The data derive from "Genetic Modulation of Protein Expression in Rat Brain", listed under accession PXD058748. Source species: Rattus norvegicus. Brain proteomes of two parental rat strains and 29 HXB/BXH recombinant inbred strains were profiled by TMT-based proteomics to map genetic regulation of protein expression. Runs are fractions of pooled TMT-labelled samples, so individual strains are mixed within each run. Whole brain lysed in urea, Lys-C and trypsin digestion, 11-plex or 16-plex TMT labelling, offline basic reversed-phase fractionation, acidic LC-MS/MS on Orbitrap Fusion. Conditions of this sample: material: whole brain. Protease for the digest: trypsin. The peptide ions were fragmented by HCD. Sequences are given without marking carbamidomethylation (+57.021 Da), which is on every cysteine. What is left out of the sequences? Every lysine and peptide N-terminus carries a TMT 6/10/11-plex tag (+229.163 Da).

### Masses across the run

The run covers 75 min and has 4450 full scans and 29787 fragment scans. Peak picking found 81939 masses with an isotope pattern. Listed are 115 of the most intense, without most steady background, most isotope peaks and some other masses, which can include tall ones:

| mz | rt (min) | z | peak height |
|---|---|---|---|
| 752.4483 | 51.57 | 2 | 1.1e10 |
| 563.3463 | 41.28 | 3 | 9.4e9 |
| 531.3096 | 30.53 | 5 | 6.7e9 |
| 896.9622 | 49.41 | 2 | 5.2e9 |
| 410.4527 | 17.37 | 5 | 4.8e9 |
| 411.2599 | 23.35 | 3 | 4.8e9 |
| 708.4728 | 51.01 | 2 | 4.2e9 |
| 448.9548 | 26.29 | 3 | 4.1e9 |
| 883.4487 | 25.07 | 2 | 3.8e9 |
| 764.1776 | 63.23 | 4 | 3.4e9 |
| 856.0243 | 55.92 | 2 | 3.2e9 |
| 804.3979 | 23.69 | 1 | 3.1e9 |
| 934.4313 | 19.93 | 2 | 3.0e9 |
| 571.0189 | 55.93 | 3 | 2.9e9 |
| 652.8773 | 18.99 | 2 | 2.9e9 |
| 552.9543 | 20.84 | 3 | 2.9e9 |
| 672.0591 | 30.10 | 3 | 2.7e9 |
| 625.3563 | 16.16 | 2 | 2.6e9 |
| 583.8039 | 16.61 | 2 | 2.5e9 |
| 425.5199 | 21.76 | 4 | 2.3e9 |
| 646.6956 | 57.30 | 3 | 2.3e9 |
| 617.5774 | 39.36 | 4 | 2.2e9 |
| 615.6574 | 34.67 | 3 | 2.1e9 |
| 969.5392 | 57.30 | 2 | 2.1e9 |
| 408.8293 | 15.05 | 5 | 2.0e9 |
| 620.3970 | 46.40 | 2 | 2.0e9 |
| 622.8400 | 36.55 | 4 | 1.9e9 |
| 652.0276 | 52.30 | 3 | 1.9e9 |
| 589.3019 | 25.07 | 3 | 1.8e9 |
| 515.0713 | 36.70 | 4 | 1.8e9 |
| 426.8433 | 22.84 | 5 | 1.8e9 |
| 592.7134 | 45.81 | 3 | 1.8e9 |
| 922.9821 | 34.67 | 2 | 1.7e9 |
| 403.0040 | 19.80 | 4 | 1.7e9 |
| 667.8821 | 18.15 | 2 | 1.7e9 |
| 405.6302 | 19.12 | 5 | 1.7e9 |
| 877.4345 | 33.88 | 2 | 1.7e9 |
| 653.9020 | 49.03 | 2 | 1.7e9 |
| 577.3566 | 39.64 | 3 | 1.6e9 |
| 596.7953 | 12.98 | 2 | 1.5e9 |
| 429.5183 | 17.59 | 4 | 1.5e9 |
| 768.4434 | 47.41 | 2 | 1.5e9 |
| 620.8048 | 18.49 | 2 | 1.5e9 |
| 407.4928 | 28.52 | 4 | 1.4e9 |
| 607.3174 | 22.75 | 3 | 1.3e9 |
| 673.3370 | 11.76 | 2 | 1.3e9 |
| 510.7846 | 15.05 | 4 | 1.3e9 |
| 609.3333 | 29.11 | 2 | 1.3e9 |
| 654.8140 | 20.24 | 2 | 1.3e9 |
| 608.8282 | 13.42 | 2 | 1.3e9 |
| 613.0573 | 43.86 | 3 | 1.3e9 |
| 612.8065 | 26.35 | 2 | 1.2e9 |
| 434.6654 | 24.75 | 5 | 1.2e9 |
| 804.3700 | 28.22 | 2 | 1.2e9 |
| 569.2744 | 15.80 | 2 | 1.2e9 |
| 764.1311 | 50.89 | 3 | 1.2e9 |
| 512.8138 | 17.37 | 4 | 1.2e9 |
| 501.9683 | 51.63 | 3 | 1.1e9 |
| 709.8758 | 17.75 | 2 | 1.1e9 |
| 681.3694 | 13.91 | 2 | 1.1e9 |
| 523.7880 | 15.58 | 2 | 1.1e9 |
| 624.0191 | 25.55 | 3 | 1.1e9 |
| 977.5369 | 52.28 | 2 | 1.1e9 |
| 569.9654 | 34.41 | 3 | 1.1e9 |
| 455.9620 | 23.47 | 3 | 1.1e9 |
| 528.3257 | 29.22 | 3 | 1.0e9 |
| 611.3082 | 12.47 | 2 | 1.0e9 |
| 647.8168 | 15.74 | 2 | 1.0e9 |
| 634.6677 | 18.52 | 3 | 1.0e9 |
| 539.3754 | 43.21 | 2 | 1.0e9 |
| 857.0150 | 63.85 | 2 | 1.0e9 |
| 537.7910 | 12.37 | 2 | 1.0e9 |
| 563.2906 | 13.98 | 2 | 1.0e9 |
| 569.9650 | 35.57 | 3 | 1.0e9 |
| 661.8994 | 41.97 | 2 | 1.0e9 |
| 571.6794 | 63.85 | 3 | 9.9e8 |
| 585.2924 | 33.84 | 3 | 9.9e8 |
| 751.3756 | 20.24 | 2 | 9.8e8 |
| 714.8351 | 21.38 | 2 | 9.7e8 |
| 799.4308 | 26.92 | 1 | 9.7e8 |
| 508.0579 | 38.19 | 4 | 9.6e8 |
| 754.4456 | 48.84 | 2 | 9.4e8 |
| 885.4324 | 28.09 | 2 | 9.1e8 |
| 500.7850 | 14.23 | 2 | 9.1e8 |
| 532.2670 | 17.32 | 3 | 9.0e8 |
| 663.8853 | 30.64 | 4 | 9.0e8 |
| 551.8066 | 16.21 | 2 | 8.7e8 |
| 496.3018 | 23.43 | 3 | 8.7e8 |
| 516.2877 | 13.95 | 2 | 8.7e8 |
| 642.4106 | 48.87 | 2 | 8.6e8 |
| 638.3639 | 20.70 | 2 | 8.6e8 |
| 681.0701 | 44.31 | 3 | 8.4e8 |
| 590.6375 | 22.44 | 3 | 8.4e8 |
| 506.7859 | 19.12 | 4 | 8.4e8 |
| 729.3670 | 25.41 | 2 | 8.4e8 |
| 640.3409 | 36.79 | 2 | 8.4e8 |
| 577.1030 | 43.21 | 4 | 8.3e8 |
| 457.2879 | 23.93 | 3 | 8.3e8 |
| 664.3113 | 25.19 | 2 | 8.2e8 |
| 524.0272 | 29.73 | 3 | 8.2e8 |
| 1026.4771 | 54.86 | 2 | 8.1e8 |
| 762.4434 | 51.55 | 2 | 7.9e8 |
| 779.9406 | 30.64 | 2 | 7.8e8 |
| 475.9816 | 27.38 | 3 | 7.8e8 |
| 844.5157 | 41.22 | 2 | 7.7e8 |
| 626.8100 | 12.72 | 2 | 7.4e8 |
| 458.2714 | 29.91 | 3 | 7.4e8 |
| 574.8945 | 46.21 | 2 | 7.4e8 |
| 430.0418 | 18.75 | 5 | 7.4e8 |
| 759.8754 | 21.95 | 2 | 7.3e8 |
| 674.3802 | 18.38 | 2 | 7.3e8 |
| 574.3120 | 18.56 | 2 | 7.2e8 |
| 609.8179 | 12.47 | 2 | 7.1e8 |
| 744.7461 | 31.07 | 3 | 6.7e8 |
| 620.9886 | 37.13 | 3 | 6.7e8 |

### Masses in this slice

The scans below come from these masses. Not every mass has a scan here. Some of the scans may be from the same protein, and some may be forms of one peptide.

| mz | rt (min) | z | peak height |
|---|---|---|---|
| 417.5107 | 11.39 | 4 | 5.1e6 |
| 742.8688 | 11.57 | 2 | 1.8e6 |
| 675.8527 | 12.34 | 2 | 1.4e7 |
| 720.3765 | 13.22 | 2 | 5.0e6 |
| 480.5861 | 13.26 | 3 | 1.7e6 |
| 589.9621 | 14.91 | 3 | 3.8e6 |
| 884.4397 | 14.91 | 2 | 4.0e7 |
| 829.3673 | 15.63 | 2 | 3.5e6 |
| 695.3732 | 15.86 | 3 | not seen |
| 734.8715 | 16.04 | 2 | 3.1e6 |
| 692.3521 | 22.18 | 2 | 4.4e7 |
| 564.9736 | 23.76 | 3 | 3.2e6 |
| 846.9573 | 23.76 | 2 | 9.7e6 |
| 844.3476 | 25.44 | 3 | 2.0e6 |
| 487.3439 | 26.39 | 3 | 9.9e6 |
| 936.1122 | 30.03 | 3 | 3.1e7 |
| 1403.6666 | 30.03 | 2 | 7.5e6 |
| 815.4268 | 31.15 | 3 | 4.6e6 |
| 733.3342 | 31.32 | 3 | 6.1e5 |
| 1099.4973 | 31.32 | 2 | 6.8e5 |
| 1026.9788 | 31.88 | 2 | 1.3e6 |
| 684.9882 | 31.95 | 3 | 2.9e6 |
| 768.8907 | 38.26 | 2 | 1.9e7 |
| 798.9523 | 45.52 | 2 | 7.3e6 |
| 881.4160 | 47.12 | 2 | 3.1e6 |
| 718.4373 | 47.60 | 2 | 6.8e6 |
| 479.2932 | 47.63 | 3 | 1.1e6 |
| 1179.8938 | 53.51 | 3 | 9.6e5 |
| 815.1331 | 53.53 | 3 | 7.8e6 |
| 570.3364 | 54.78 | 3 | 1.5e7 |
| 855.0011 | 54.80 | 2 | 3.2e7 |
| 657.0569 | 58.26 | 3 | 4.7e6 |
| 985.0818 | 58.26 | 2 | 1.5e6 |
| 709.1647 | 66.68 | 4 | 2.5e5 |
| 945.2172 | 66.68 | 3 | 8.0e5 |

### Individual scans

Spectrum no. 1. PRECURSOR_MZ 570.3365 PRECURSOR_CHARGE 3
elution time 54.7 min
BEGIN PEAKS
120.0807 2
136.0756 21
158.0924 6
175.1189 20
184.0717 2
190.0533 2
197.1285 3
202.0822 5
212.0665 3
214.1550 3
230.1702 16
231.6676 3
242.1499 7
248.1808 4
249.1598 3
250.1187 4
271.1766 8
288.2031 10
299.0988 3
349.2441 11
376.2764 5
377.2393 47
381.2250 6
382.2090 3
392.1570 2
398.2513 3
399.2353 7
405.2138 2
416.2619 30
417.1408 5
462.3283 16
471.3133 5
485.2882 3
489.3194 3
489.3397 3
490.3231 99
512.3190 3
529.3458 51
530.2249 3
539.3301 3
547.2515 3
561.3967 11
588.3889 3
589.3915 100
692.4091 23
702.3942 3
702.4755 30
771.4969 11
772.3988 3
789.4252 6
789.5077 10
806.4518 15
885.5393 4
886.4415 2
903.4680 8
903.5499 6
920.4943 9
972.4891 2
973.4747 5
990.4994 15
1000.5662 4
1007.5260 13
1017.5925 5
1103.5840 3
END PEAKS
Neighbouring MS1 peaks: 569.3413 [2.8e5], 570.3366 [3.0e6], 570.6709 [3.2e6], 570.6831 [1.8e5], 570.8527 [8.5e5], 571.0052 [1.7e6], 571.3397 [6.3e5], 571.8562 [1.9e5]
Putative peptide: FIVLSNNYLQIR [very high, 99%]
From: Neural cell adhesion molecule 1 (Ncam1, P13596)
Matched peaks:
120.08 immonium F
136.08 immonium Y
158.09 y1-17
175.12 y1
184.07 int. SN-18
202.08 int. SN
214.16 int. LQ-28
230.17 cleaved tag
242.15 int. LQ
271.18 y2-17
288.20 y2
349.24 a1
377.24 b1
392.16 int. NNY
398.25 y3-18
399.24 y3-17
405.21 int. YLQ
416.26 y3
462.33 a2
490.32 b2
512.32 y4-17
529.35 y4
561.40 a3
589.39 b3
692.41 y5
702.48 b4
771.50 b5-18
789.43 y6-17
789.51 b5
806.45 y6
885.54 b6-18
903.47 y7-17
903.55 b6
920.49 y7
990.50 y8-17
1000.57 b7-17
1007.53 y8
1017.59 b7
1103.58 y9-17

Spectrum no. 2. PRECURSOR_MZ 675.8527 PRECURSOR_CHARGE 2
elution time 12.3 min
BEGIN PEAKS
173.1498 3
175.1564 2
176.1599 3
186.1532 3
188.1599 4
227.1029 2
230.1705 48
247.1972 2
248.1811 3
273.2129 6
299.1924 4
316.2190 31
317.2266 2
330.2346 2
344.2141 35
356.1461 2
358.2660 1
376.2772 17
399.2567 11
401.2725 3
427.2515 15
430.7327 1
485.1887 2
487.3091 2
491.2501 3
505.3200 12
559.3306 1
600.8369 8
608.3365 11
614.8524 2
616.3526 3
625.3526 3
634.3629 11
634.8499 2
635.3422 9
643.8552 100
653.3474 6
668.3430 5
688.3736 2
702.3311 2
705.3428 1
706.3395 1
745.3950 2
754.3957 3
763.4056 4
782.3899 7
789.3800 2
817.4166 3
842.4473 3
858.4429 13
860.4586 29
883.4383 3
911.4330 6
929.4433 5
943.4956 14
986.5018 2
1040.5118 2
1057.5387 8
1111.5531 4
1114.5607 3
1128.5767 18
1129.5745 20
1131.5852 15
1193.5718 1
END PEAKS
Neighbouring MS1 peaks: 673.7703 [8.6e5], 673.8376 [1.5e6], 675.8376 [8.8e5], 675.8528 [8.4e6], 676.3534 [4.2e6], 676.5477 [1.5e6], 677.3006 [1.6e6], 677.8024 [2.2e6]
Putative peptide: NM[+15.9949]PEEEK [very high, 99%]
From: Tetratricopeptide repeat protein 1 (Ttc1, F7ER79)
Matched peaks:
230.17 cleaved tag
316.22 a1
344.21 b1
356.15 int. PEE
358.27 y1-18
376.28 y1
427.25 b2-64
430.73 y5^2
485.19 int. PEEE
487.31 y2-18
491.25 b2
505.32 y2
616.35 y3-18
634.36 y3
643.86 precursor-64^2
653.35 b4-64
745.40 y4-18
763.41 y4
782.39 b5-64
842.45 y5-18
860.46 y5
911.43 b6-64
943.50 y6-64

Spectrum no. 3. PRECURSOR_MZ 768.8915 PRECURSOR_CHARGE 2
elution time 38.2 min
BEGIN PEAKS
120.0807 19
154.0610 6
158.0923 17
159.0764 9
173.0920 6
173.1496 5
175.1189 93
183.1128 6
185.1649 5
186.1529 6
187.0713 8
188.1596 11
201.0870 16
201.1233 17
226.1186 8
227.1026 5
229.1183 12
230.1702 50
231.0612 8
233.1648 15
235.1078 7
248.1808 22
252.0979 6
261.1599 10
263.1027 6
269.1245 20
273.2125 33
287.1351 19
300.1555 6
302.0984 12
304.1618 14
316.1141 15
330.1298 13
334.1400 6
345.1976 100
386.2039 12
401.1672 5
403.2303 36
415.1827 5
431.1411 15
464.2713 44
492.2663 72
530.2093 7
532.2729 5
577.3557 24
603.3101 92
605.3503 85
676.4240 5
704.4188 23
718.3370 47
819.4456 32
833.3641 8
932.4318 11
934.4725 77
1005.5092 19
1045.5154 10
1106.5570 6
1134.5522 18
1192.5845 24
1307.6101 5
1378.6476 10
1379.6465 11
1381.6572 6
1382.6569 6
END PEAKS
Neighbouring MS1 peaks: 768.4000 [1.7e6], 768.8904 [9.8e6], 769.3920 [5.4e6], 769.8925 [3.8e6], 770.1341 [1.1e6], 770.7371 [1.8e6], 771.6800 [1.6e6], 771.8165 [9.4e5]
Putative peptide: DFLVDDAEVER [very high, 99%]
From: bMERB domain-containing protein 1 (Bmerb1, Q5FVJ5)
Matched peaks:
120.08 immonium F
158.09 y1-17
159.08 int. DA-28
173.09 int. AE-28
175.12 y1
187.07 int. DA
201.09 int. AE
201.12 int. EV-28
229.12 int. EV
230.17 cleaved tag
231.06 int. DD
233.16 int. FL-28
261.16 int. FL
287.14 y2-17
300.16 int. AEV
302.10 int. DDA
304.16 y2
316.11 int. DAE
330.13 int. VDD
345.20 b1
386.20 y3-17
401.17 int. VDDA
403.23 y3
415.18 int. DAEV
431.14 int. DDAE
464.27 a2
492.27 b2
532.27 y4
577.36 a3
603.31 y5
605.35 b3
676.42 a4
704.42 b4
718.34 y6
819.45 b5
833.36 y7
932.43 y8
934.47 b6
1005.51 b7
1045.52 y9
1106.56 a8
1134.55 b8
1192.58 y10

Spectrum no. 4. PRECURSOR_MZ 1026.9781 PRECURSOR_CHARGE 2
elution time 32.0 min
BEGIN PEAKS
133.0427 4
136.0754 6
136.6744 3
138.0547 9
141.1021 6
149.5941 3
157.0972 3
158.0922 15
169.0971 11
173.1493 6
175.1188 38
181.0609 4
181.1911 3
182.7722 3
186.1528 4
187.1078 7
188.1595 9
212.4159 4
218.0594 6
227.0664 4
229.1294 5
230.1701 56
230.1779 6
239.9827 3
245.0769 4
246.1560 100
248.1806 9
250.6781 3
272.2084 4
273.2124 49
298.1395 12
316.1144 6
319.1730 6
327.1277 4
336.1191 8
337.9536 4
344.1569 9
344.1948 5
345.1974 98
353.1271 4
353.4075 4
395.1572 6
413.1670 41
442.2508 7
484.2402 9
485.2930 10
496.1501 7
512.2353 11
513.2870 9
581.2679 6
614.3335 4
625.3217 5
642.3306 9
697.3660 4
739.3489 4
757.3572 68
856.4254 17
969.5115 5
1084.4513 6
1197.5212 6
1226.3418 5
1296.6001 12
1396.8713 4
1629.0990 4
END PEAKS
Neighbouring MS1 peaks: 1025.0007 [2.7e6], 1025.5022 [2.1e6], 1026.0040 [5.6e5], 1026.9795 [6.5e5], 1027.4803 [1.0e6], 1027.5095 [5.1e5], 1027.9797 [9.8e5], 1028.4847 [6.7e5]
Putative peptide: DPAEDVINTQCGYDAR [very high, 99%]
From: Tetraspanin-5 (Tspan5, Q68VK5)
Matched peaks:
133.04 immonium C(cam)
136.08 immonium Y
141.10 int. PA-28
158.09 y1-17
169.10 int. PA
175.12 y1
218.06 int. CG
227.07 int. ED-18
229.13 y2-17
230.17 cleaved tag
245.08 int. ED
246.16 y2
298.14 int. PAE
316.11 int. AED
336.12 int. GYD
344.16 y3-17
345.20 b1
413.17 int. PAED
442.25 b2
485.29 a3
496.15 int. CGYD
512.24 int. PAEDV
513.29 b3
581.27 y5
614.33 a4
625.32 int. PAEDVI
642.33 b4
739.35 b5-18
757.36 b5
856.43 b6
969.51 b7
1084.45 y9
1197.52 y10
1296.60 y11

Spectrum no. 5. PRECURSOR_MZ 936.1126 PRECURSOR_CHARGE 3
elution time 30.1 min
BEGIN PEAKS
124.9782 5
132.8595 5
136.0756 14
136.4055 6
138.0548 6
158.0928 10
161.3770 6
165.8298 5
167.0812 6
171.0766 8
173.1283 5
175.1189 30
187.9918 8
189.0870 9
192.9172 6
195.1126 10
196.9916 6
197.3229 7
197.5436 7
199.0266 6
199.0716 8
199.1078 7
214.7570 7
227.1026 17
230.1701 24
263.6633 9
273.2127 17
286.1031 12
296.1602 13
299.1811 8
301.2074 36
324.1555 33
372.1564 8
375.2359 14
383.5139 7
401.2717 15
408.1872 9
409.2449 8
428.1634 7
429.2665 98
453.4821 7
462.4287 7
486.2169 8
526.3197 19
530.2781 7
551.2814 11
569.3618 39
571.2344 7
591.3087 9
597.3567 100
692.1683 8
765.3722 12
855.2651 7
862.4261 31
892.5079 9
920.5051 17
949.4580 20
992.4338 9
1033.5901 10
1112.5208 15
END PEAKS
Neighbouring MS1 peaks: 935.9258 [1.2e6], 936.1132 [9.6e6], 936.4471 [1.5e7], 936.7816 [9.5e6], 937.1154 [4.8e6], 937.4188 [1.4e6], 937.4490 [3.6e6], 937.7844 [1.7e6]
Putative peptide: AQPAPPELNSESEDYSPSSSETVR [very high, 99%]
From: Serine/threonine-protein kinase DCLK1 (Dclk1, A0A8I5ZWQ8)
Matched peaks:
136.08 immonium Y
158.09 y1-17
175.12 y1
195.11 int. PP
199.11 int. PE-28
227.10 int. PE
230.17 cleaved tag
273.21 a1
296.16 y5^2
301.21 b1
324.16 int. PPE
375.24 y3
401.27 a2
429.27 b2
526.32 b3
551.28 int. PPELN
569.36 a4
591.31 y5
597.36 b4
765.37 y7
862.43 y8
892.51 a7
920.51 b7
949.46 y9
1033.59 b8
1112.52 y10

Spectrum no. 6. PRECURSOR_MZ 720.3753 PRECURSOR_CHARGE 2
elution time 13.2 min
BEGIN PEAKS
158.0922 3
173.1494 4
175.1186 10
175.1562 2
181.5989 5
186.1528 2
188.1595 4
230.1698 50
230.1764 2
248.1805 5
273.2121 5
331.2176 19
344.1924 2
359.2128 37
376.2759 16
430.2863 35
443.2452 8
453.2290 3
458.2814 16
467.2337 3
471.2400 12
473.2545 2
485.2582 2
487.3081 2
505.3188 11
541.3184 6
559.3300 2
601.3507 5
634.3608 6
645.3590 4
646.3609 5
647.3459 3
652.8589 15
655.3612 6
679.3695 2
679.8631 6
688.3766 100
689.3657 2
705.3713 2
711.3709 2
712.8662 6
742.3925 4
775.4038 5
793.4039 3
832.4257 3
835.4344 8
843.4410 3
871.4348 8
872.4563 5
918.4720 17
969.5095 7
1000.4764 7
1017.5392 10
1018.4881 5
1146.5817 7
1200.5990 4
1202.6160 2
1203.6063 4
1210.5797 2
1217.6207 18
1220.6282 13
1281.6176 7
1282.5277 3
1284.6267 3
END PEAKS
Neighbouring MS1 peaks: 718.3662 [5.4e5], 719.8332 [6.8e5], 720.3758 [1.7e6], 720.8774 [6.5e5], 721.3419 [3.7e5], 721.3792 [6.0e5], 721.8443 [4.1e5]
Putative peptide: EVM[+15.9949]NSEEK [very high, 99%]
From: Mitogen-activated protein kinase 10 (Mapk10, P49187)
Matched peaks:
230.17 cleaved tag
331.22 a1
359.21 b1
376.28 y1
430.29 a2
458.28 b2
487.31 y2-18
505.32 y2
541.32 b3-64
634.36 y3
655.36 b4-64
688.38 precursor-64^2
711.37 precursor-18^2
742.39 b5-64
835.43 y5
871.43 b6-64
918.47 y6-64
1000.48 b7-64
1017.54 y7-64

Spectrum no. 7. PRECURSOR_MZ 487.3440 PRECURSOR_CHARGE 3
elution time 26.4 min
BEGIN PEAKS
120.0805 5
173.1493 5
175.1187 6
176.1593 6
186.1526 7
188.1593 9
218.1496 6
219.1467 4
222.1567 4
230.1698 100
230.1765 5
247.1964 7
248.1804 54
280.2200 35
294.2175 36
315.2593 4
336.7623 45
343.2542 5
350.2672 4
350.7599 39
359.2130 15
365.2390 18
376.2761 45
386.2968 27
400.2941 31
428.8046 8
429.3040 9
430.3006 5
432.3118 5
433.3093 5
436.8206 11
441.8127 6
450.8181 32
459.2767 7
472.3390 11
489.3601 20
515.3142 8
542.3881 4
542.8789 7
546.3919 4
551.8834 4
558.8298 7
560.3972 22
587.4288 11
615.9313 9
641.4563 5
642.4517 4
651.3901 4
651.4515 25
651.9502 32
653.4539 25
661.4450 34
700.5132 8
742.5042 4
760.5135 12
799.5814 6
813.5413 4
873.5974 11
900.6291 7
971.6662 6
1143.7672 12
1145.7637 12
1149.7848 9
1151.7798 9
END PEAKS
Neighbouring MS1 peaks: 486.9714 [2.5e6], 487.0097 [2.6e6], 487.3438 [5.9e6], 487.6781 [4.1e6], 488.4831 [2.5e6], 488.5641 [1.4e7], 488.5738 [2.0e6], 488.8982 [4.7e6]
Putative peptide: KLVTAIK [very high, 99%]
From: Selenoprotein W (Selenow, P63301)
Matched peaks:
230.17 cleaved tag
294.22 b1^2
350.76 b2^2
376.28 y1
400.29 b3^2
441.81 b4-18^2
450.82 b4^2
489.36 y2
542.39 y3-18
542.88 b6^2
560.40 y3
587.43 b1
661.45 y4
700.51 b2
742.50 y5-18
760.51 y5
799.58 b3
873.60 y6
900.63 b4
971.67 b5

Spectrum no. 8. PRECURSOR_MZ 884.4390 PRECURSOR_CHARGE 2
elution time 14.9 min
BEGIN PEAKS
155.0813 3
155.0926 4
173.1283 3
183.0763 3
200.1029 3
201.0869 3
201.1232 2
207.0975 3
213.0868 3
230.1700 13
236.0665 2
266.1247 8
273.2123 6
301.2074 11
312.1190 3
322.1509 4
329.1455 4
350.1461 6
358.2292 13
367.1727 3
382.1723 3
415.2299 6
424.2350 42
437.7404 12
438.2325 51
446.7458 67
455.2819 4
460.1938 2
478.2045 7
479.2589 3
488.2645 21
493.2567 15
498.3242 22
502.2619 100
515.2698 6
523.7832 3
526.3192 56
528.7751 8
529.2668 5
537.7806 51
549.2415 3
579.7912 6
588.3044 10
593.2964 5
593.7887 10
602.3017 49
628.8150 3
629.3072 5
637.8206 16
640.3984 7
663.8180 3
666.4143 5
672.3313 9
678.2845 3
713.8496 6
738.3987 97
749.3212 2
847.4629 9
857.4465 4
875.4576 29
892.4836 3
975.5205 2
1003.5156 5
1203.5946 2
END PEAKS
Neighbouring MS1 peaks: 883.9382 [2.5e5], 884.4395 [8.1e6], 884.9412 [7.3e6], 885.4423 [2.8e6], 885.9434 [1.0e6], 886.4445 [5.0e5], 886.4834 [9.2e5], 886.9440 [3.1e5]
Putative peptide: AGPAPDHQAEASTVTS [very high, 99%]
From: Kininogen 1 (Kng2, Q5PQU1)
Matched peaks:
155.08 int. GP
173.13 int. TV-28
183.08 int. AE-18
200.10 int. QA
201.09 int. AE
201.12 int. TV
207.10 y2
213.09 int. PD
230.17 cleaved tag
266.12 int. HQ
273.21 a1
301.21 b1
329.15 int. QAE
350.15 int. PDH
358.23 b2
455.28 b3
478.20 int. PDHQ
493.26 b8-18^2
498.32 a4
502.26 b8^2
526.32 b4
528.78 b9-18^2
529.27 b9-17^2
537.78 b9^2
549.24 int. PDHQA
593.30 b10-18^2
593.79 b10-17^2
602.30 b10^2
628.82 b11-18^2
629.31 b11-17^2
637.82 b11^2
672.33 b12-18^2
678.28 int. PDHQAE
738.40 b6
847.46 a7
857.45 b7-18
875.46 b7
975.52 a8
1003.52 b8
1203.59 b10

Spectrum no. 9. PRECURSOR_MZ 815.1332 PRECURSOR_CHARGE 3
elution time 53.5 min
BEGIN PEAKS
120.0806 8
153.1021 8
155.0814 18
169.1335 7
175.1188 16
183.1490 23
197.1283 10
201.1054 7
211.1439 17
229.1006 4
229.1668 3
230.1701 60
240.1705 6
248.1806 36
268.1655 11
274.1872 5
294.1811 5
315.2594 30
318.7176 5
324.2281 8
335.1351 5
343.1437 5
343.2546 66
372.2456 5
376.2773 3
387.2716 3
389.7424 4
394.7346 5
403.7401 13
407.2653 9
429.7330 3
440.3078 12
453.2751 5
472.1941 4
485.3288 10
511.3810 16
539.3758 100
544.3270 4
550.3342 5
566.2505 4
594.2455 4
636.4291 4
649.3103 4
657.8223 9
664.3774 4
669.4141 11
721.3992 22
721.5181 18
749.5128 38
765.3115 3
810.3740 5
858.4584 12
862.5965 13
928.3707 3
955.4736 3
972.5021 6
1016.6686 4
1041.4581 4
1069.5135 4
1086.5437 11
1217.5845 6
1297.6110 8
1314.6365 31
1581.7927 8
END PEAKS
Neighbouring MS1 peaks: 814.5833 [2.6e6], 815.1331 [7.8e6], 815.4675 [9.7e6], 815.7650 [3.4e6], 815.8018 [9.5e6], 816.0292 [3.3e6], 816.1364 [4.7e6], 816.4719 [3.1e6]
Putative peptide: IPVPILPGLPMNNHGNYIVR [very high, 99%]
From: Electron transfer flavoprotein-ubiquinone oxidoreductase, mitochondrial (Etfdh, Q6UPE1)
Matched peaks:
155.08 int. PG
169.13 int. PV-28
175.12 y1
183.15 int. PI-28
197.13 int. PV
201.11 int. PM-28
211.14 int. PI
229.10 int. PM
230.17 cleaved tag
268.17 int. LPG
274.19 y2
294.18 int. PVP
315.26 a1
324.23 int. PIL
335.14 int. GNY
343.14 int. PMN
343.25 b1
387.27 y3
407.27 int. PVPI
429.73 y7^2
440.31 b2
472.19 int. HGNY
511.38 a3
539.38 b3
550.33 y4
594.25 int. PMNNH
636.43 b4
649.31 y11-17^2
657.82 y11^2
664.38 y5
721.40 y6
721.52 a5
749.51 b5
858.46 y7
862.60 b6
955.47 y8-17
972.50 y8
1016.67 b8
1069.51 y9-17
1086.54 y9
1217.58 y10
1297.61 y11-17
1314.64 y11
1581.79 y14

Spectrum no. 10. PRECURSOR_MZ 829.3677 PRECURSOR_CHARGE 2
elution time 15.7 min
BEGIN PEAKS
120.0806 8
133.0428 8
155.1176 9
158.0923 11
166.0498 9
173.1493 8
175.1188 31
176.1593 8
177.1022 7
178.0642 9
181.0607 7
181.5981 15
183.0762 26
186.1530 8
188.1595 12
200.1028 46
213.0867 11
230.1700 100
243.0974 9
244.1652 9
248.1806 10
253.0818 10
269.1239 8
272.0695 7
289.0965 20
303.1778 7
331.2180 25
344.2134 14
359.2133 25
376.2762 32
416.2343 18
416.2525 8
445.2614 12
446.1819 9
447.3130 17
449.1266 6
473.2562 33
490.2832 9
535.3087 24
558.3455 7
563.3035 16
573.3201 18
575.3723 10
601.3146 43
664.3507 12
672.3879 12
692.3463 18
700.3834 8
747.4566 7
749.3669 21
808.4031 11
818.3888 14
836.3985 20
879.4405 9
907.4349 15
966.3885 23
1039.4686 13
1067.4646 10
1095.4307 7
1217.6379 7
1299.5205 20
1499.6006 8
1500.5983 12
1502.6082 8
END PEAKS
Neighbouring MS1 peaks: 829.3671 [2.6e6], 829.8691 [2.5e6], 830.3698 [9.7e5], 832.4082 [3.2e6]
Putative peptide: EGFEGSACQCQR [very high, 99%]
From: Integrin beta (Itgb2, A0A9K3Y824)
Matched peaks:
120.08 immonium F
133.04 immonium C(cam)
158.09 y1-17
175.12 y1
230.17 cleaved tag
303.18 y2
331.22 a1
359.21 b1
416.23 b2
446.18 y3-17
449.13 int. CQC
535.31 a3
563.30 b3
664.35 a4
692.35 b4
749.37 b5
808.40 a6
818.39 b6-18
836.40 b6
879.44 a7
907.43 b7
966.39 y8
1039.47 a8
1067.46 b8
1095.43 y9
1299.52 y11

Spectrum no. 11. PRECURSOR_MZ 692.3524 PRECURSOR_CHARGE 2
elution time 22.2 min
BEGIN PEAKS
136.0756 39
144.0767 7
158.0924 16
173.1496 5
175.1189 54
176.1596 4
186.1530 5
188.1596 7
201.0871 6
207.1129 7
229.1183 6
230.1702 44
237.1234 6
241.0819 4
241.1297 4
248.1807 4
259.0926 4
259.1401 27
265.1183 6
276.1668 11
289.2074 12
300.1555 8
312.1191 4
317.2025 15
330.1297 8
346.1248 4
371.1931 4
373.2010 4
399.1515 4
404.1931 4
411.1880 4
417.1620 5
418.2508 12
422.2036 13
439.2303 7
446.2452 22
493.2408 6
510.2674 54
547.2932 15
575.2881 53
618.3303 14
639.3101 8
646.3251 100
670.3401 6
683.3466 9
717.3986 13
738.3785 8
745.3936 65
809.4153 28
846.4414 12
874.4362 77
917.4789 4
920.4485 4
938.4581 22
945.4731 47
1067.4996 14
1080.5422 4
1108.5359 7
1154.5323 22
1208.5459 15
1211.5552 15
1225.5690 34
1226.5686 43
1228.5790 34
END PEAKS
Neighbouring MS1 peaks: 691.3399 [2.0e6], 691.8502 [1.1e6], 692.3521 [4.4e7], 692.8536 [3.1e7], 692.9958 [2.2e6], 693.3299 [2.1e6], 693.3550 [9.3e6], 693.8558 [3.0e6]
Putative peptide: SEEAVEAYTR [very high, 99%]
From: PEX5-related protein (Pex5l, Q925N3)
Matched peaks:
136.08 immonium Y
158.09 y1-17
175.12 y1
201.09 int. EA
229.12 int. VE
230.17 cleaved tag
237.12 int. YT-28
241.08 int. EE-18
259.09 int. EE
259.14 y2-17
265.12 int. YT
276.17 y2
289.21 a1
300.16 int. EAV
312.12 int. EEA-18
317.20 b1
330.13 int. EEA
371.19 int. AVEA
418.25 a2
422.20 y3-17
439.23 y3
446.25 b2
493.24 y4-17
510.27 y4
547.29 a3
575.29 b3
618.33 a4
639.31 y5
646.33 b4
683.35 precursor-18^2
717.40 a5
738.38 y6
745.39 b5
809.42 y7
846.44 a6
874.44 b6
917.48 a7
920.45 y8-18
938.46 y8
945.47 b7
1067.50 y9
1080.54 a8
1108.54 b8

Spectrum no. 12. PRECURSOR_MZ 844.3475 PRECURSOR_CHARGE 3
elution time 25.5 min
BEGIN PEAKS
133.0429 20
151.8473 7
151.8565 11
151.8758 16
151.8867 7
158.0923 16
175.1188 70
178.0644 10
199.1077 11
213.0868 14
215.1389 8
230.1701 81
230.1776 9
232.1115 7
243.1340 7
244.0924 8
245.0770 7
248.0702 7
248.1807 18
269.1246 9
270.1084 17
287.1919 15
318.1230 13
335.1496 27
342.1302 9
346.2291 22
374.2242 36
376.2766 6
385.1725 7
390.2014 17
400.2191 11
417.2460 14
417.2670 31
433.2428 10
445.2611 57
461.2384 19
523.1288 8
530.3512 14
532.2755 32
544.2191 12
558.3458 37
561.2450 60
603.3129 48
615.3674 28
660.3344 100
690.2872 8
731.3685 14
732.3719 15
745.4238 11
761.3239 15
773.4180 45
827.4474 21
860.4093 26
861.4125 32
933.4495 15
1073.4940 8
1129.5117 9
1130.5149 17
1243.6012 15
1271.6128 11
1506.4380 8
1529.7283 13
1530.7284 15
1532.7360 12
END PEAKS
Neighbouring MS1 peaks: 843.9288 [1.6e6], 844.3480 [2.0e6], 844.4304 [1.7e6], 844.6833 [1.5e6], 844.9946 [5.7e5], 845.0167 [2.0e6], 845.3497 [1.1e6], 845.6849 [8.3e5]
Putative peptide: CAAAGICCSDESCVAEPECR [very high, 99%]
From: Vasopressin-neurophysin 2-copeptin (Avp, P01186)
Matched peaks:
133.04 immonium C(cam)
158.09 y1-17
175.12 y1
230.17 cleaved tag
245.08 int. DE
248.07 int. CS
318.12 y2-17
335.15 y2
390.20 b1
433.24 a2
461.24 b2
523.13 int. CCSD
532.28 b3
544.22 y4-17
561.25 y4
603.31 b4
660.33 b5
690.29 y5
745.42 a6
761.32 y6
773.42 b6
933.45 b7

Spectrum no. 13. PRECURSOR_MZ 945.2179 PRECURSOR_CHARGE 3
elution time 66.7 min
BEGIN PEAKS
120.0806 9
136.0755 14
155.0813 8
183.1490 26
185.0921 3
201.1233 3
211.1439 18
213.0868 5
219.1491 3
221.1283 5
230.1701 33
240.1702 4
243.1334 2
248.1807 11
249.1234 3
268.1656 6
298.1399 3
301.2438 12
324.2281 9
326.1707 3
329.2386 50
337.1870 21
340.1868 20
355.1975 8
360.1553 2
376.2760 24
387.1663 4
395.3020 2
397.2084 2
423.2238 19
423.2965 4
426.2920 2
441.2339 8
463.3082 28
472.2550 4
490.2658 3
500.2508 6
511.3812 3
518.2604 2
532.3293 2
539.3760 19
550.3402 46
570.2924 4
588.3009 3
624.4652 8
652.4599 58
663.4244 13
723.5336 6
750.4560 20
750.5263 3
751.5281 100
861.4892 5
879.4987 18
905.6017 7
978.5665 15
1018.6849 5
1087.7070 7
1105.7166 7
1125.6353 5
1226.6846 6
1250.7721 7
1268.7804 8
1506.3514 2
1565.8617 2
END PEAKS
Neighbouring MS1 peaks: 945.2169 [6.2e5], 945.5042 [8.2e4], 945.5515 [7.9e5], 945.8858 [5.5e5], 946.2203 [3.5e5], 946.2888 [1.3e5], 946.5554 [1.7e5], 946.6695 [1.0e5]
Putative peptide: VPLLVPGLSYPLETFVESLSSK [very high, 99%]
From: BBSome complex member BBS1 (Bbs1, A6HZ05)
Matched peaks:
120.08 immonium F
136.08 immonium Y
155.08 int. PG
183.15 int. PL-28
201.12 int. LS
211.14 int. PL
221.13 int. TF-28
230.17 cleaved tag
243.13 int. LE
249.12 int. TF
268.17 int. PGL
301.24 a1
324.23 int. PLL
329.24 b1
340.19 int. PLE
355.20 int. PGLS
376.28 y1
423.30 int. PLLV
426.29 b2
441.23 int. PLET
463.31 y2
511.38 a3
518.26 int. PGLSY
532.33 y3-18
539.38 b3
550.34 y3
588.30 int. PLETF
624.47 a4
652.46 b4
663.42 y4
723.53 a5
750.46 y5
751.53 b5
861.49 y6-18
879.50 y6
905.60 b7
978.57 y7
1018.68 b8
1087.71 b9-18
1105.72 b9
1125.64 y8
1226.68 y9
1250.77 b10-18
1268.78 b10
1565.86 y12

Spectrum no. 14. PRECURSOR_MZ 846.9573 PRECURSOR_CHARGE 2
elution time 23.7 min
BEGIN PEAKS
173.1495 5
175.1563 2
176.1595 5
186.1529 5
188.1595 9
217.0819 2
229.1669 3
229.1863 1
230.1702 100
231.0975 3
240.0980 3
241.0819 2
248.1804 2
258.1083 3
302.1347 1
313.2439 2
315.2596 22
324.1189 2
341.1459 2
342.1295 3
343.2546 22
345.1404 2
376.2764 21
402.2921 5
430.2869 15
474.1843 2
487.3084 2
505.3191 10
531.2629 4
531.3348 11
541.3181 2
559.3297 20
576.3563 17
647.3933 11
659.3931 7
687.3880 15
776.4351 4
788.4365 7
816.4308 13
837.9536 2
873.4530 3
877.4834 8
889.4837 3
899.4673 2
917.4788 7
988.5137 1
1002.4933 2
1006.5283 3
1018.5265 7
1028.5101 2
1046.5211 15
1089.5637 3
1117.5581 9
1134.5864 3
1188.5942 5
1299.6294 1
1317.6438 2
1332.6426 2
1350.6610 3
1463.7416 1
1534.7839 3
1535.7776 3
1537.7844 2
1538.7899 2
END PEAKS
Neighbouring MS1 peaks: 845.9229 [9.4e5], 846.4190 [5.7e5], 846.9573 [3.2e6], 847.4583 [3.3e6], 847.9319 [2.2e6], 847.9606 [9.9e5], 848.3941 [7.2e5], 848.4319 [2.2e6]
Putative peptide: LSEQETEAAEK [very high, 99%]
From: Neuronal vesicle trafficking-associated protein 1 (Nsg1, P02683)
Matched peaks:
217.08 int. SE
230.17 cleaved tag
231.10 int. ET
240.10 int. EQ-18
258.11 int. EQ
302.13 int. TEA
315.26 a1
343.25 b1
345.14 int. SEQ
376.28 y1
402.29 a2
430.29 b2
474.18 int. SEQE
487.31 y2-18
505.32 y2
531.33 a3
541.32 b3-18
559.33 b3
576.36 y3
647.39 y4
659.39 a4
687.39 b4
776.44 y5
788.44 a5
816.43 b5
837.95 precursor-18^2
877.48 y6
889.48 a6
899.47 b6-18
917.48 b6
988.51 y7-18
1006.53 y7
1018.53 a7
1028.51 b7-18
1046.52 b7
1089.56 a8
1117.56 b8
1134.59 y8
1188.59 b9
1299.63 b10-18
1317.64 b10
1332.64 y10-18
1350.66 y10

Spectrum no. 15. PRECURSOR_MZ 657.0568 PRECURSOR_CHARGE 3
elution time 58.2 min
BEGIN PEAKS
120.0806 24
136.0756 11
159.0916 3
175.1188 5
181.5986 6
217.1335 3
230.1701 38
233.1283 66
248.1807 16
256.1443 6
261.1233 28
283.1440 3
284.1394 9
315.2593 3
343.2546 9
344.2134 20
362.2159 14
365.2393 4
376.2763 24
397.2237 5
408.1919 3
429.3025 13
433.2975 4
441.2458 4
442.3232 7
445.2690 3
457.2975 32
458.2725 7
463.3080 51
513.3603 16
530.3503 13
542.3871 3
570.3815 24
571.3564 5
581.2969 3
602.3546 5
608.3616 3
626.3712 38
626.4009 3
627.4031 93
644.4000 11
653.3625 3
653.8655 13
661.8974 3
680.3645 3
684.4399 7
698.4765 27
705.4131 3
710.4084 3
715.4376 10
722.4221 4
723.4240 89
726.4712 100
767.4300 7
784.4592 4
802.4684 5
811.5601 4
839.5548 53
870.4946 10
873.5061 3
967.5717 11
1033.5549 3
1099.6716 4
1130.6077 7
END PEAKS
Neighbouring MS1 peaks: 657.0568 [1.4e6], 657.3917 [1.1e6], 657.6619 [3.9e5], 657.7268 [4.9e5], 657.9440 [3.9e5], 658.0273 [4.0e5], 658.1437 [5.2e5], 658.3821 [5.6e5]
Putative peptide: NIIGVIPYFPYSK [very high, 99%]
From: Phosphoribosyl pyrophosphate synthase-associated protein 1 (Prpsap1, Q63468)
Matched peaks:
120.08 immonium F
136.08 immonium Y
230.17 cleaved tag
233.13 int. PY-28
261.12 int. PY
344.21 b1
362.22 y4^2
376.28 y1
408.19 int. PYF
429.30 a2
457.30 b2
463.31 y2
542.39 a3
570.38 b3
608.36 y3-18
626.37 y3
627.40 b4
698.48 a5
705.41 y4-18
723.42 y4
726.47 b5
811.56 a6
839.55 b6
870.49 y5
1033.55 y6
1099.67 b8
1130.61 y7

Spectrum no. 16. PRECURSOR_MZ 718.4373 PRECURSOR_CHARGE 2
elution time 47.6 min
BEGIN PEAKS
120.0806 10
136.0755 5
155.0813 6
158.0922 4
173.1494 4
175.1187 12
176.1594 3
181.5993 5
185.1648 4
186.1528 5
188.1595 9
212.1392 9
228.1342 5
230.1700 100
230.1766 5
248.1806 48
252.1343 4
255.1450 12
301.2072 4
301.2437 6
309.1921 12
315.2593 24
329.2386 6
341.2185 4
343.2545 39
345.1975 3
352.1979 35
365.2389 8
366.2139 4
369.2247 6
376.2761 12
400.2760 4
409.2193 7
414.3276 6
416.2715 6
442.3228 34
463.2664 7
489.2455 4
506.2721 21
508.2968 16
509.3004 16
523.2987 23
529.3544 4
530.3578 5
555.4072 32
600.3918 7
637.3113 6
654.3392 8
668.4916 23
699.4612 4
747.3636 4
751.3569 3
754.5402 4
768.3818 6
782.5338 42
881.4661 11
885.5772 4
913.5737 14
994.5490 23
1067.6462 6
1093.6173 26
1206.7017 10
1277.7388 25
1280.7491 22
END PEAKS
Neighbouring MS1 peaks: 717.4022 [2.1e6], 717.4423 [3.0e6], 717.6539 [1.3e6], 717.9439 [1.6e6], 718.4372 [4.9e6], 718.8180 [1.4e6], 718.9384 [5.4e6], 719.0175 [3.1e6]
Putative peptide: LVLLNMPGPPR [very high, 99%]
From: RCG27287, isoform CRA_a (Slc12a6, A6HP46)
Matched peaks:
155.08 int. PG
158.09 y1-17
175.12 y1
228.13 int. LN
230.17 cleaved tag
252.13 int. PGP
255.15 y2-17
315.26 a1
341.22 int. LLN
343.25 b1
352.20 y3-17
369.22 y3
409.22 y4-17
414.33 a2
442.32 b2
506.27 y5-17
523.30 y5
555.41 b3
637.31 y6-17
654.34 y6
668.49 b4
751.36 y7-17
754.54 a5
768.38 y7
782.53 b5
881.47 y8
885.58 a6
913.57 b6
994.55 y9
1067.65 b8
1093.62 y10

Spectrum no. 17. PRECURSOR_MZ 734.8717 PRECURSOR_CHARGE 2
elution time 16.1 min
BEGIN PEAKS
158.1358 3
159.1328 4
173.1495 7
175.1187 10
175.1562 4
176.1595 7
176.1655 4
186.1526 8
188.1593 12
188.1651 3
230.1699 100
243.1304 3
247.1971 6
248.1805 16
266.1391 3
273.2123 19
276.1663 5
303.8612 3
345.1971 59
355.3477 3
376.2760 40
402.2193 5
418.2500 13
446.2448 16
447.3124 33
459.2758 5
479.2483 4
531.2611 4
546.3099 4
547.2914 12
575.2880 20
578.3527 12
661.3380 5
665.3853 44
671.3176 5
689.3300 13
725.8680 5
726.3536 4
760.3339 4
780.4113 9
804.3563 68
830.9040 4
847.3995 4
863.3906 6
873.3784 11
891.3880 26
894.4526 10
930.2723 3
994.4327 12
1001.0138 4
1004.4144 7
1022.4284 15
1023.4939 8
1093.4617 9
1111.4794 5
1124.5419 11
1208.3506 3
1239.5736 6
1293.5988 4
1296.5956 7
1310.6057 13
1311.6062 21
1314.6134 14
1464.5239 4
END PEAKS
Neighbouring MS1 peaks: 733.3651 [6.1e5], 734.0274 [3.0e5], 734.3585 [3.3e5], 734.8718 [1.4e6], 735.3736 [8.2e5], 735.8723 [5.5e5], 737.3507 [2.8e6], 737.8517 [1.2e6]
Putative peptide: DTENDSMAK [very high, 99%]
From: Formin-like 1 (Fmnl1, A0A0G2JYU6)
Matched peaks:
230.17 cleaved tag
345.20 b1
376.28 y1
418.25 a2
446.24 b2
447.31 y2
547.29 a3
575.29 b3
578.35 y3
661.34 a4
665.39 y4
671.32 b4-18
689.33 b4
725.87 precursor-18^2
726.35 precursor-17^2
780.41 y5
804.36 b5
863.39 a6
873.38 b6-18
891.39 b6
894.45 y6
994.43 a7
1004.41 b7-18
1022.43 b7
1023.49 y7
1093.46 b8
1124.54 y8

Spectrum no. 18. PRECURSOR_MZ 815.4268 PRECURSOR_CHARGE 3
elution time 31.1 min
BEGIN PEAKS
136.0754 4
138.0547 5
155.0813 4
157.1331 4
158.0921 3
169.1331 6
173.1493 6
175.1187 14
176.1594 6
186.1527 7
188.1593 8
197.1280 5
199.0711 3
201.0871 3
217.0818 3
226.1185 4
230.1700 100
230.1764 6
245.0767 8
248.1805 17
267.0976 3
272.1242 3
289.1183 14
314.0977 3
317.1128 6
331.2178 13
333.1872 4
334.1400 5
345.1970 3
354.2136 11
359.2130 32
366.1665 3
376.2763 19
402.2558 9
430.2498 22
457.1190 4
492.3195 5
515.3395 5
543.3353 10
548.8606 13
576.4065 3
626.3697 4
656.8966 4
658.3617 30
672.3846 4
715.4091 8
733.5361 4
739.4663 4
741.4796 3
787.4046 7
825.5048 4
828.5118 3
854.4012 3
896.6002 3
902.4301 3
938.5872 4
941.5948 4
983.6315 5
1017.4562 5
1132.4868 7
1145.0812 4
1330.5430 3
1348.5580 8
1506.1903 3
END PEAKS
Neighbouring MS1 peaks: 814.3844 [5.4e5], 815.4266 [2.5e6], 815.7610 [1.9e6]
Putative peptide: EALDEDDDTDISYKK [very high, 99%]
From: Sodium/bile acid cotransporter 4 (Slc10a4, Q5PT56)
Matched peaks:
136.08 immonium Y
230.17 cleaved tag
331.22 a1
359.21 b1
376.28 y1
402.26 a2
430.25 b2
492.32 y4^2
515.34 a3
543.34 b3
548.86 y5^2
656.90 y7^2
658.36 b4
733.54 y2
787.40 b5
896.60 y3
902.43 b6
983.63 y4
1017.46 b7
1132.49 b8
1330.54 b10-18
1348.56 b10

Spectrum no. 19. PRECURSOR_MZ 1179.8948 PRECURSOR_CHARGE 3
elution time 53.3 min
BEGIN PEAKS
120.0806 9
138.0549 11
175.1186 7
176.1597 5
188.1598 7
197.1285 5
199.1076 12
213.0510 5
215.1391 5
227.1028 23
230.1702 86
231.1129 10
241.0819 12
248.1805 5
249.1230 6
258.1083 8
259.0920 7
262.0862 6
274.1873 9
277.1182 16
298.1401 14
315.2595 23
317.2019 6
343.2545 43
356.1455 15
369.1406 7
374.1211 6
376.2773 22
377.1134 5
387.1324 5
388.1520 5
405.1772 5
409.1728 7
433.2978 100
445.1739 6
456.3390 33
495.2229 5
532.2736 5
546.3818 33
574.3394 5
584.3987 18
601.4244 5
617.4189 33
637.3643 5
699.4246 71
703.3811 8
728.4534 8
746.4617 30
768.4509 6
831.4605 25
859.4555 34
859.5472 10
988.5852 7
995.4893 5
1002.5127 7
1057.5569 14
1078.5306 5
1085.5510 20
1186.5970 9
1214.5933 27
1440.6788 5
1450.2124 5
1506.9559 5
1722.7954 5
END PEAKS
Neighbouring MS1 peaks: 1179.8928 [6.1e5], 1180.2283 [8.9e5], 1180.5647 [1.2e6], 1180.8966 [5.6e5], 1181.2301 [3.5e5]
Putative peptide: ILQDCPEEPEAM[+15.9949]NDEEQFEEIEAIGK [very high, 99%]
From: SEC14 domain and spectrin repeat-containing protein 1 (Sestd1, B5DFL9)
Matched peaks:
120.08 immonium F
199.11 int. PE-28
227.10 int. PE
230.17 cleaved tag
241.08 int. EE-18
249.12 int. FE-28
258.11 int. EQ
259.09 int. EE
262.09 int. M[+15.9949]N
277.12 int. FE
298.14 int. PEA
315.26 a1
343.25 b1
356.15 int. PEE
374.12 int. DEE
376.28 y1
377.11 int. M[+15.9949]ND
387.13 int. CPE
405.18 int. EQF
433.30 y2
445.17 int. PEAM[+15.9949]
456.34 b2
546.38 y3
584.40 b3
617.42 y4
699.42 b4
728.45 y5-18
746.46 y5
831.46 a5
859.46 b5
859.55 y6
988.59 y7
1057.56 a7
1085.55 b7
1186.60 a8
1214.59 b8
1440.68 b10

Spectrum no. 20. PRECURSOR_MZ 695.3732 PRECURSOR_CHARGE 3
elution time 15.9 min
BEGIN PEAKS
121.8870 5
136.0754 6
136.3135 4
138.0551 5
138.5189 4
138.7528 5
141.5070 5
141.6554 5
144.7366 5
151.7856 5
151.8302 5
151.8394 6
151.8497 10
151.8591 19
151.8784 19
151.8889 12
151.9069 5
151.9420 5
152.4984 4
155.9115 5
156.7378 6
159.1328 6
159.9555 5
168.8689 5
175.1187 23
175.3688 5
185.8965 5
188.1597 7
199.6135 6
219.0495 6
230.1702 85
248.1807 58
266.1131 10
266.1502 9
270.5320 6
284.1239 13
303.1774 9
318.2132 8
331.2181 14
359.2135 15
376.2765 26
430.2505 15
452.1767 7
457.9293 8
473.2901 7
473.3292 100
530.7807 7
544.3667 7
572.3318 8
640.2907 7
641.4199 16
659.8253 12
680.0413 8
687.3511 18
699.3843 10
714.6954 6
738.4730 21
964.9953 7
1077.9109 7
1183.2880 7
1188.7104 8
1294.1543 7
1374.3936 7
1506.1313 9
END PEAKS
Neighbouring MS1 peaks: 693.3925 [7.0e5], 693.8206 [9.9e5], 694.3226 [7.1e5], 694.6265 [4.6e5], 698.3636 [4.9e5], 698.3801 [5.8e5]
Putative peptide: EAAADTSGREEPPAPK [very high, 99%]
From: Formin-like 1 (Fmnl1, A0A0G2JYU6)
Matched peaks:
230.17 cleaved tag
266.15 int. PPA
331.22 a1
359.21 b1
376.28 y1
430.25 b2
473.29 a3
473.33 y2
544.37 y3
641.42 y4
687.35 b5
699.38 y11^2
738.47 y5

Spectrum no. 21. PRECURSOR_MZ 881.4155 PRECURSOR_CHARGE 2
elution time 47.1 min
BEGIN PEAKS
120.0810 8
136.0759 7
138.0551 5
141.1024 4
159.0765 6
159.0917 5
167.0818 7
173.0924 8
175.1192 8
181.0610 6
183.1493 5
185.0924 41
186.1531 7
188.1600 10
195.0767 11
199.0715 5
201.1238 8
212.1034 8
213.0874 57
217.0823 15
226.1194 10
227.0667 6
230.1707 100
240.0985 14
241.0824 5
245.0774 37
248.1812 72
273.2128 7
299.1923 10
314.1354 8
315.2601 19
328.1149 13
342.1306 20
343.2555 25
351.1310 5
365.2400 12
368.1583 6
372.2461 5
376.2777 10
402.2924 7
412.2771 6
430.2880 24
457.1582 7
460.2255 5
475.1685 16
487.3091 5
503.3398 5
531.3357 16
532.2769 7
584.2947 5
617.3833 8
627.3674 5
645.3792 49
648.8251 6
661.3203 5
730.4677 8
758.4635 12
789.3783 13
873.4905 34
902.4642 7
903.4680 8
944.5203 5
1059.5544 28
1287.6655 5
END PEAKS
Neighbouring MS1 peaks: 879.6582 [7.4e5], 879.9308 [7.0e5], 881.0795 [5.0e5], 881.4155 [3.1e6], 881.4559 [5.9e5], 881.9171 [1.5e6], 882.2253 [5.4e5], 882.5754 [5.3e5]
Putative peptide: LSTNIDADLDPDED [very high, 99%]
From: Triple QxxK/R motif-containing protein (Triqk, Q5EB66)
Matched peaks:
230.17 cleaved tag
245.08 y2-18
315.26 a1
328.11 int. DPD
342.13 int. PDE
343.26 b1
402.29 a2
412.28 b2-18
430.29 b2
457.16 y4-18
475.17 y4
503.34 a3
531.34 b3
617.38 a4
627.37 b4-18
645.38 b4
730.47 a5
758.46 b5
873.49 b6
944.52 b7
1059.55 b8
1287.67 b10

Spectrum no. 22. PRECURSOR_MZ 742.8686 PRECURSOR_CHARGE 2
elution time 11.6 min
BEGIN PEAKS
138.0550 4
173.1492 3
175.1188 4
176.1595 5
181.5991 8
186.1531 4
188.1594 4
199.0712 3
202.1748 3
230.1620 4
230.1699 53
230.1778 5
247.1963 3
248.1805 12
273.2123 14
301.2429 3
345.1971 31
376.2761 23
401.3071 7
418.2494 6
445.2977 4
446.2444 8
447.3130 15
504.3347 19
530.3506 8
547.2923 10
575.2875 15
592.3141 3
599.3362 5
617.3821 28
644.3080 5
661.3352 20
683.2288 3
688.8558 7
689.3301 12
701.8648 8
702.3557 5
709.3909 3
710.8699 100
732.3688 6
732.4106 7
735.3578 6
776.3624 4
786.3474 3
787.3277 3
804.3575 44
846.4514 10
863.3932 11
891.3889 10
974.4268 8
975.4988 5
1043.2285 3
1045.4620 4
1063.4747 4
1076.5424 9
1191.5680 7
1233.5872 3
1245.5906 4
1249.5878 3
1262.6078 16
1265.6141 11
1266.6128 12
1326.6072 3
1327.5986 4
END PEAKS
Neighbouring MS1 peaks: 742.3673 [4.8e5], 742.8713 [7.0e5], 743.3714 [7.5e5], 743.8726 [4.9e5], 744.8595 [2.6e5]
Compared with scan 17, the neutral mass is about 15.99 Da heavier. Shared peaks include that scan's b1, b2, b3, b4, b5, b6, y1 and y2.
Putative peptide: DTENDSM[+15.9949]AK [very high, 99%]
From: Formin-like 1 (Fmnl1, A0A0G2JYU6)
Matched peaks:
230.17 cleaved tag
345.20 b1
376.28 y1
418.25 a2
446.24 b2
447.31 y2
530.35 y3-64
547.29 a3
575.29 b3
617.38 y4-64
661.34 a4
689.33 b4
710.87 precursor-64^2
732.41 y5-64
776.36 a5
786.35 b5-18
787.33 b5-17
804.36 b5
846.45 y6-64
863.39 a6
891.39 b6
974.43 b7-64
975.50 y7-64
1045.46 b8-64
1076.54 y8-64

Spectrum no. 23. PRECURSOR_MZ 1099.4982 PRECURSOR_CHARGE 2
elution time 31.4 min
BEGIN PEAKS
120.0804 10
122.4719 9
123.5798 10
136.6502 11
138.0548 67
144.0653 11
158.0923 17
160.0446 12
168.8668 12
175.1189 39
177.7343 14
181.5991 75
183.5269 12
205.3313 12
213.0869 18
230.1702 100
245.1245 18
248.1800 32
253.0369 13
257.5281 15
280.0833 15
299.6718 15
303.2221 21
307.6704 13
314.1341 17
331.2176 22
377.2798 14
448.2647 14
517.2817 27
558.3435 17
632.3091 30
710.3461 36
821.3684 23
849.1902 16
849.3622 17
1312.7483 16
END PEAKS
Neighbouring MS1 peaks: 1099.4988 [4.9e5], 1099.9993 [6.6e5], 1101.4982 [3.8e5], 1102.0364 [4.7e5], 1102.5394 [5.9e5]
Putative peptide: TADDGCLENAPDTAEFSR [high, 90%]
From: Neuroendocrine protein 7B2 (Scg5, P27682)
Matched peaks:
120.08 immonium F
158.09 y1-17
175.12 y1
230.17 cleaved tag
245.12 y2-17
303.22 a1
314.13 int. PDT
331.22 b1
517.28 b3
632.31 b4
710.35 y6
821.37 a6
849.36 b6

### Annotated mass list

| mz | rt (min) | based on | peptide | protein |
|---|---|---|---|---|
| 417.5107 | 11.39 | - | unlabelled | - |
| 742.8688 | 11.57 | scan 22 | DTENDSM[+15.9949]AK | Fmnl1 |
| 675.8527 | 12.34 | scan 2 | NM[+15.9949]PEEEK | Ttc1 |
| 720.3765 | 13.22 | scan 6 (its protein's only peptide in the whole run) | EVM[+15.9949]NSEEK | Mapk10 (rests on one peptide) |
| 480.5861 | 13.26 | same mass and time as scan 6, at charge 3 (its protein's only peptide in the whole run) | EVM[+15.9949]NSEEK | Mapk10 (rests on one peptide) |
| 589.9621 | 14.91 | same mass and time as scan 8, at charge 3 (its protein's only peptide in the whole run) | AGPAPDHQAEASTVTS | Kng2 (rests on one peptide) |
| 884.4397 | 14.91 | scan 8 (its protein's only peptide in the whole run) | AGPAPDHQAEASTVTS | Kng2 (rests on one peptide) |
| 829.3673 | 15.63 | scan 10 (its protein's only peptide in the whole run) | EGFEGSACQCQR | Itgb2 (rests on one peptide) |
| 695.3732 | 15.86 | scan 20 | EAAADTSGREEPPAPK | Fmnl1 |
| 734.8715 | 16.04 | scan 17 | DTENDSMAK | Fmnl1 |
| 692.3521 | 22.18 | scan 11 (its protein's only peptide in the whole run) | SEEAVEAYTR | Pex5l (rests on one peptide) |
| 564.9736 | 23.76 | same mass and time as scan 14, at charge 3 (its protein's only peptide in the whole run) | LSEQETEAAEK | Nsg1 (rests on one peptide) |
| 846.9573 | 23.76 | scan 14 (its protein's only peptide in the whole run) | LSEQETEAAEK | Nsg1 (rests on one peptide) |
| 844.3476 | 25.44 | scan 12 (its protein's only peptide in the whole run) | CAAAGICCSDESCVAEPECR | Avp (rests on one peptide) |
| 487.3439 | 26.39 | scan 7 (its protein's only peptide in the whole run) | KLVTAIK | Selenow (rests on one peptide) |
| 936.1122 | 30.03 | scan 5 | AQPAPPELNSESEDYSPSSSETVR | Dclk1 |
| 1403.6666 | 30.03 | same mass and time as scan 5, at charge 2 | AQPAPPELNSESEDYSPSSSETVR | Dclk1 |
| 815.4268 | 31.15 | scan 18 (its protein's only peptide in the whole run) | EALDEDDDTDISYKK | Slc10a4 (rests on one peptide) |
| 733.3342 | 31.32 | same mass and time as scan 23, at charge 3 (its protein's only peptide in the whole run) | TADDGCLENAPDTAEFSR | Scg5 (rests on one peptide) |
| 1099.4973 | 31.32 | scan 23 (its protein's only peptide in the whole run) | TADDGCLENAPDTAEFSR | Scg5 (rests on one peptide) |
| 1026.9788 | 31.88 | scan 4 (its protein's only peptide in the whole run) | DPAEDVINTQCGYDAR | Tspan5 (rests on one peptide) |
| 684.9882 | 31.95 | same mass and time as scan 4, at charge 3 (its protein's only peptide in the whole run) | DPAEDVINTQCGYDAR | Tspan5 (rests on one peptide) |
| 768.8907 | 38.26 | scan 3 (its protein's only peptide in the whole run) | DFLVDDAEVER | Bmerb1 (rests on one peptide) |
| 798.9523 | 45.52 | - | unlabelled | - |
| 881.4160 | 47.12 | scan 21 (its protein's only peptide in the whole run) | LSTNIDADLDPDED | Triqk (rests on one peptide) |
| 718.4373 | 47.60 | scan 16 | LVLLNMPGPPR | Slc12a6 |
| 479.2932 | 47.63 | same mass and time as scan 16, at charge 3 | LVLLNMPGPPR | Slc12a6 |
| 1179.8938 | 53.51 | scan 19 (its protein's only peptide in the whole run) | ILQDCPEEPEAM[+15.9949]NDEEQFEEIEAIGK | Sestd1 (rests on one peptide) |
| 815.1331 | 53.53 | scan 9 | IPVPILPGLPMNNHGNYIVR | Etfdh |
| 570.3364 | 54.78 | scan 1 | FIVLSNNYLQIR | Ncam1 |
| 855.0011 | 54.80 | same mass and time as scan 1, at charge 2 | FIVLSNNYLQIR | Ncam1 |
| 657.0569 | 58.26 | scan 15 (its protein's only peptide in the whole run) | NIIGVIPYFPYSK | Prpsap1 (rests on one peptide) |
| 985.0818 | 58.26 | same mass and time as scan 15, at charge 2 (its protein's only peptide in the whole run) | NIIGVIPYFPYSK | Prpsap1 (rests on one peptide) |
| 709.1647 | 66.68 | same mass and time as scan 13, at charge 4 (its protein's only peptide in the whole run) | VPLLVPGLSYPLETFVESLSSK | Bbs1 (rests on one peptide) |
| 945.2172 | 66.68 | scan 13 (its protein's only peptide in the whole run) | VPLLVPGLSYPLETFVESLSSK | Bbs1 (rests on one peptide) |

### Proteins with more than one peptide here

- Scans 17, 20 and 22: 2 peptides of Formin-like 1 (Fmnl1, A0A0G2JYU6). These scans cover residues 416-424 and 1006-1021 of its 1095 residues.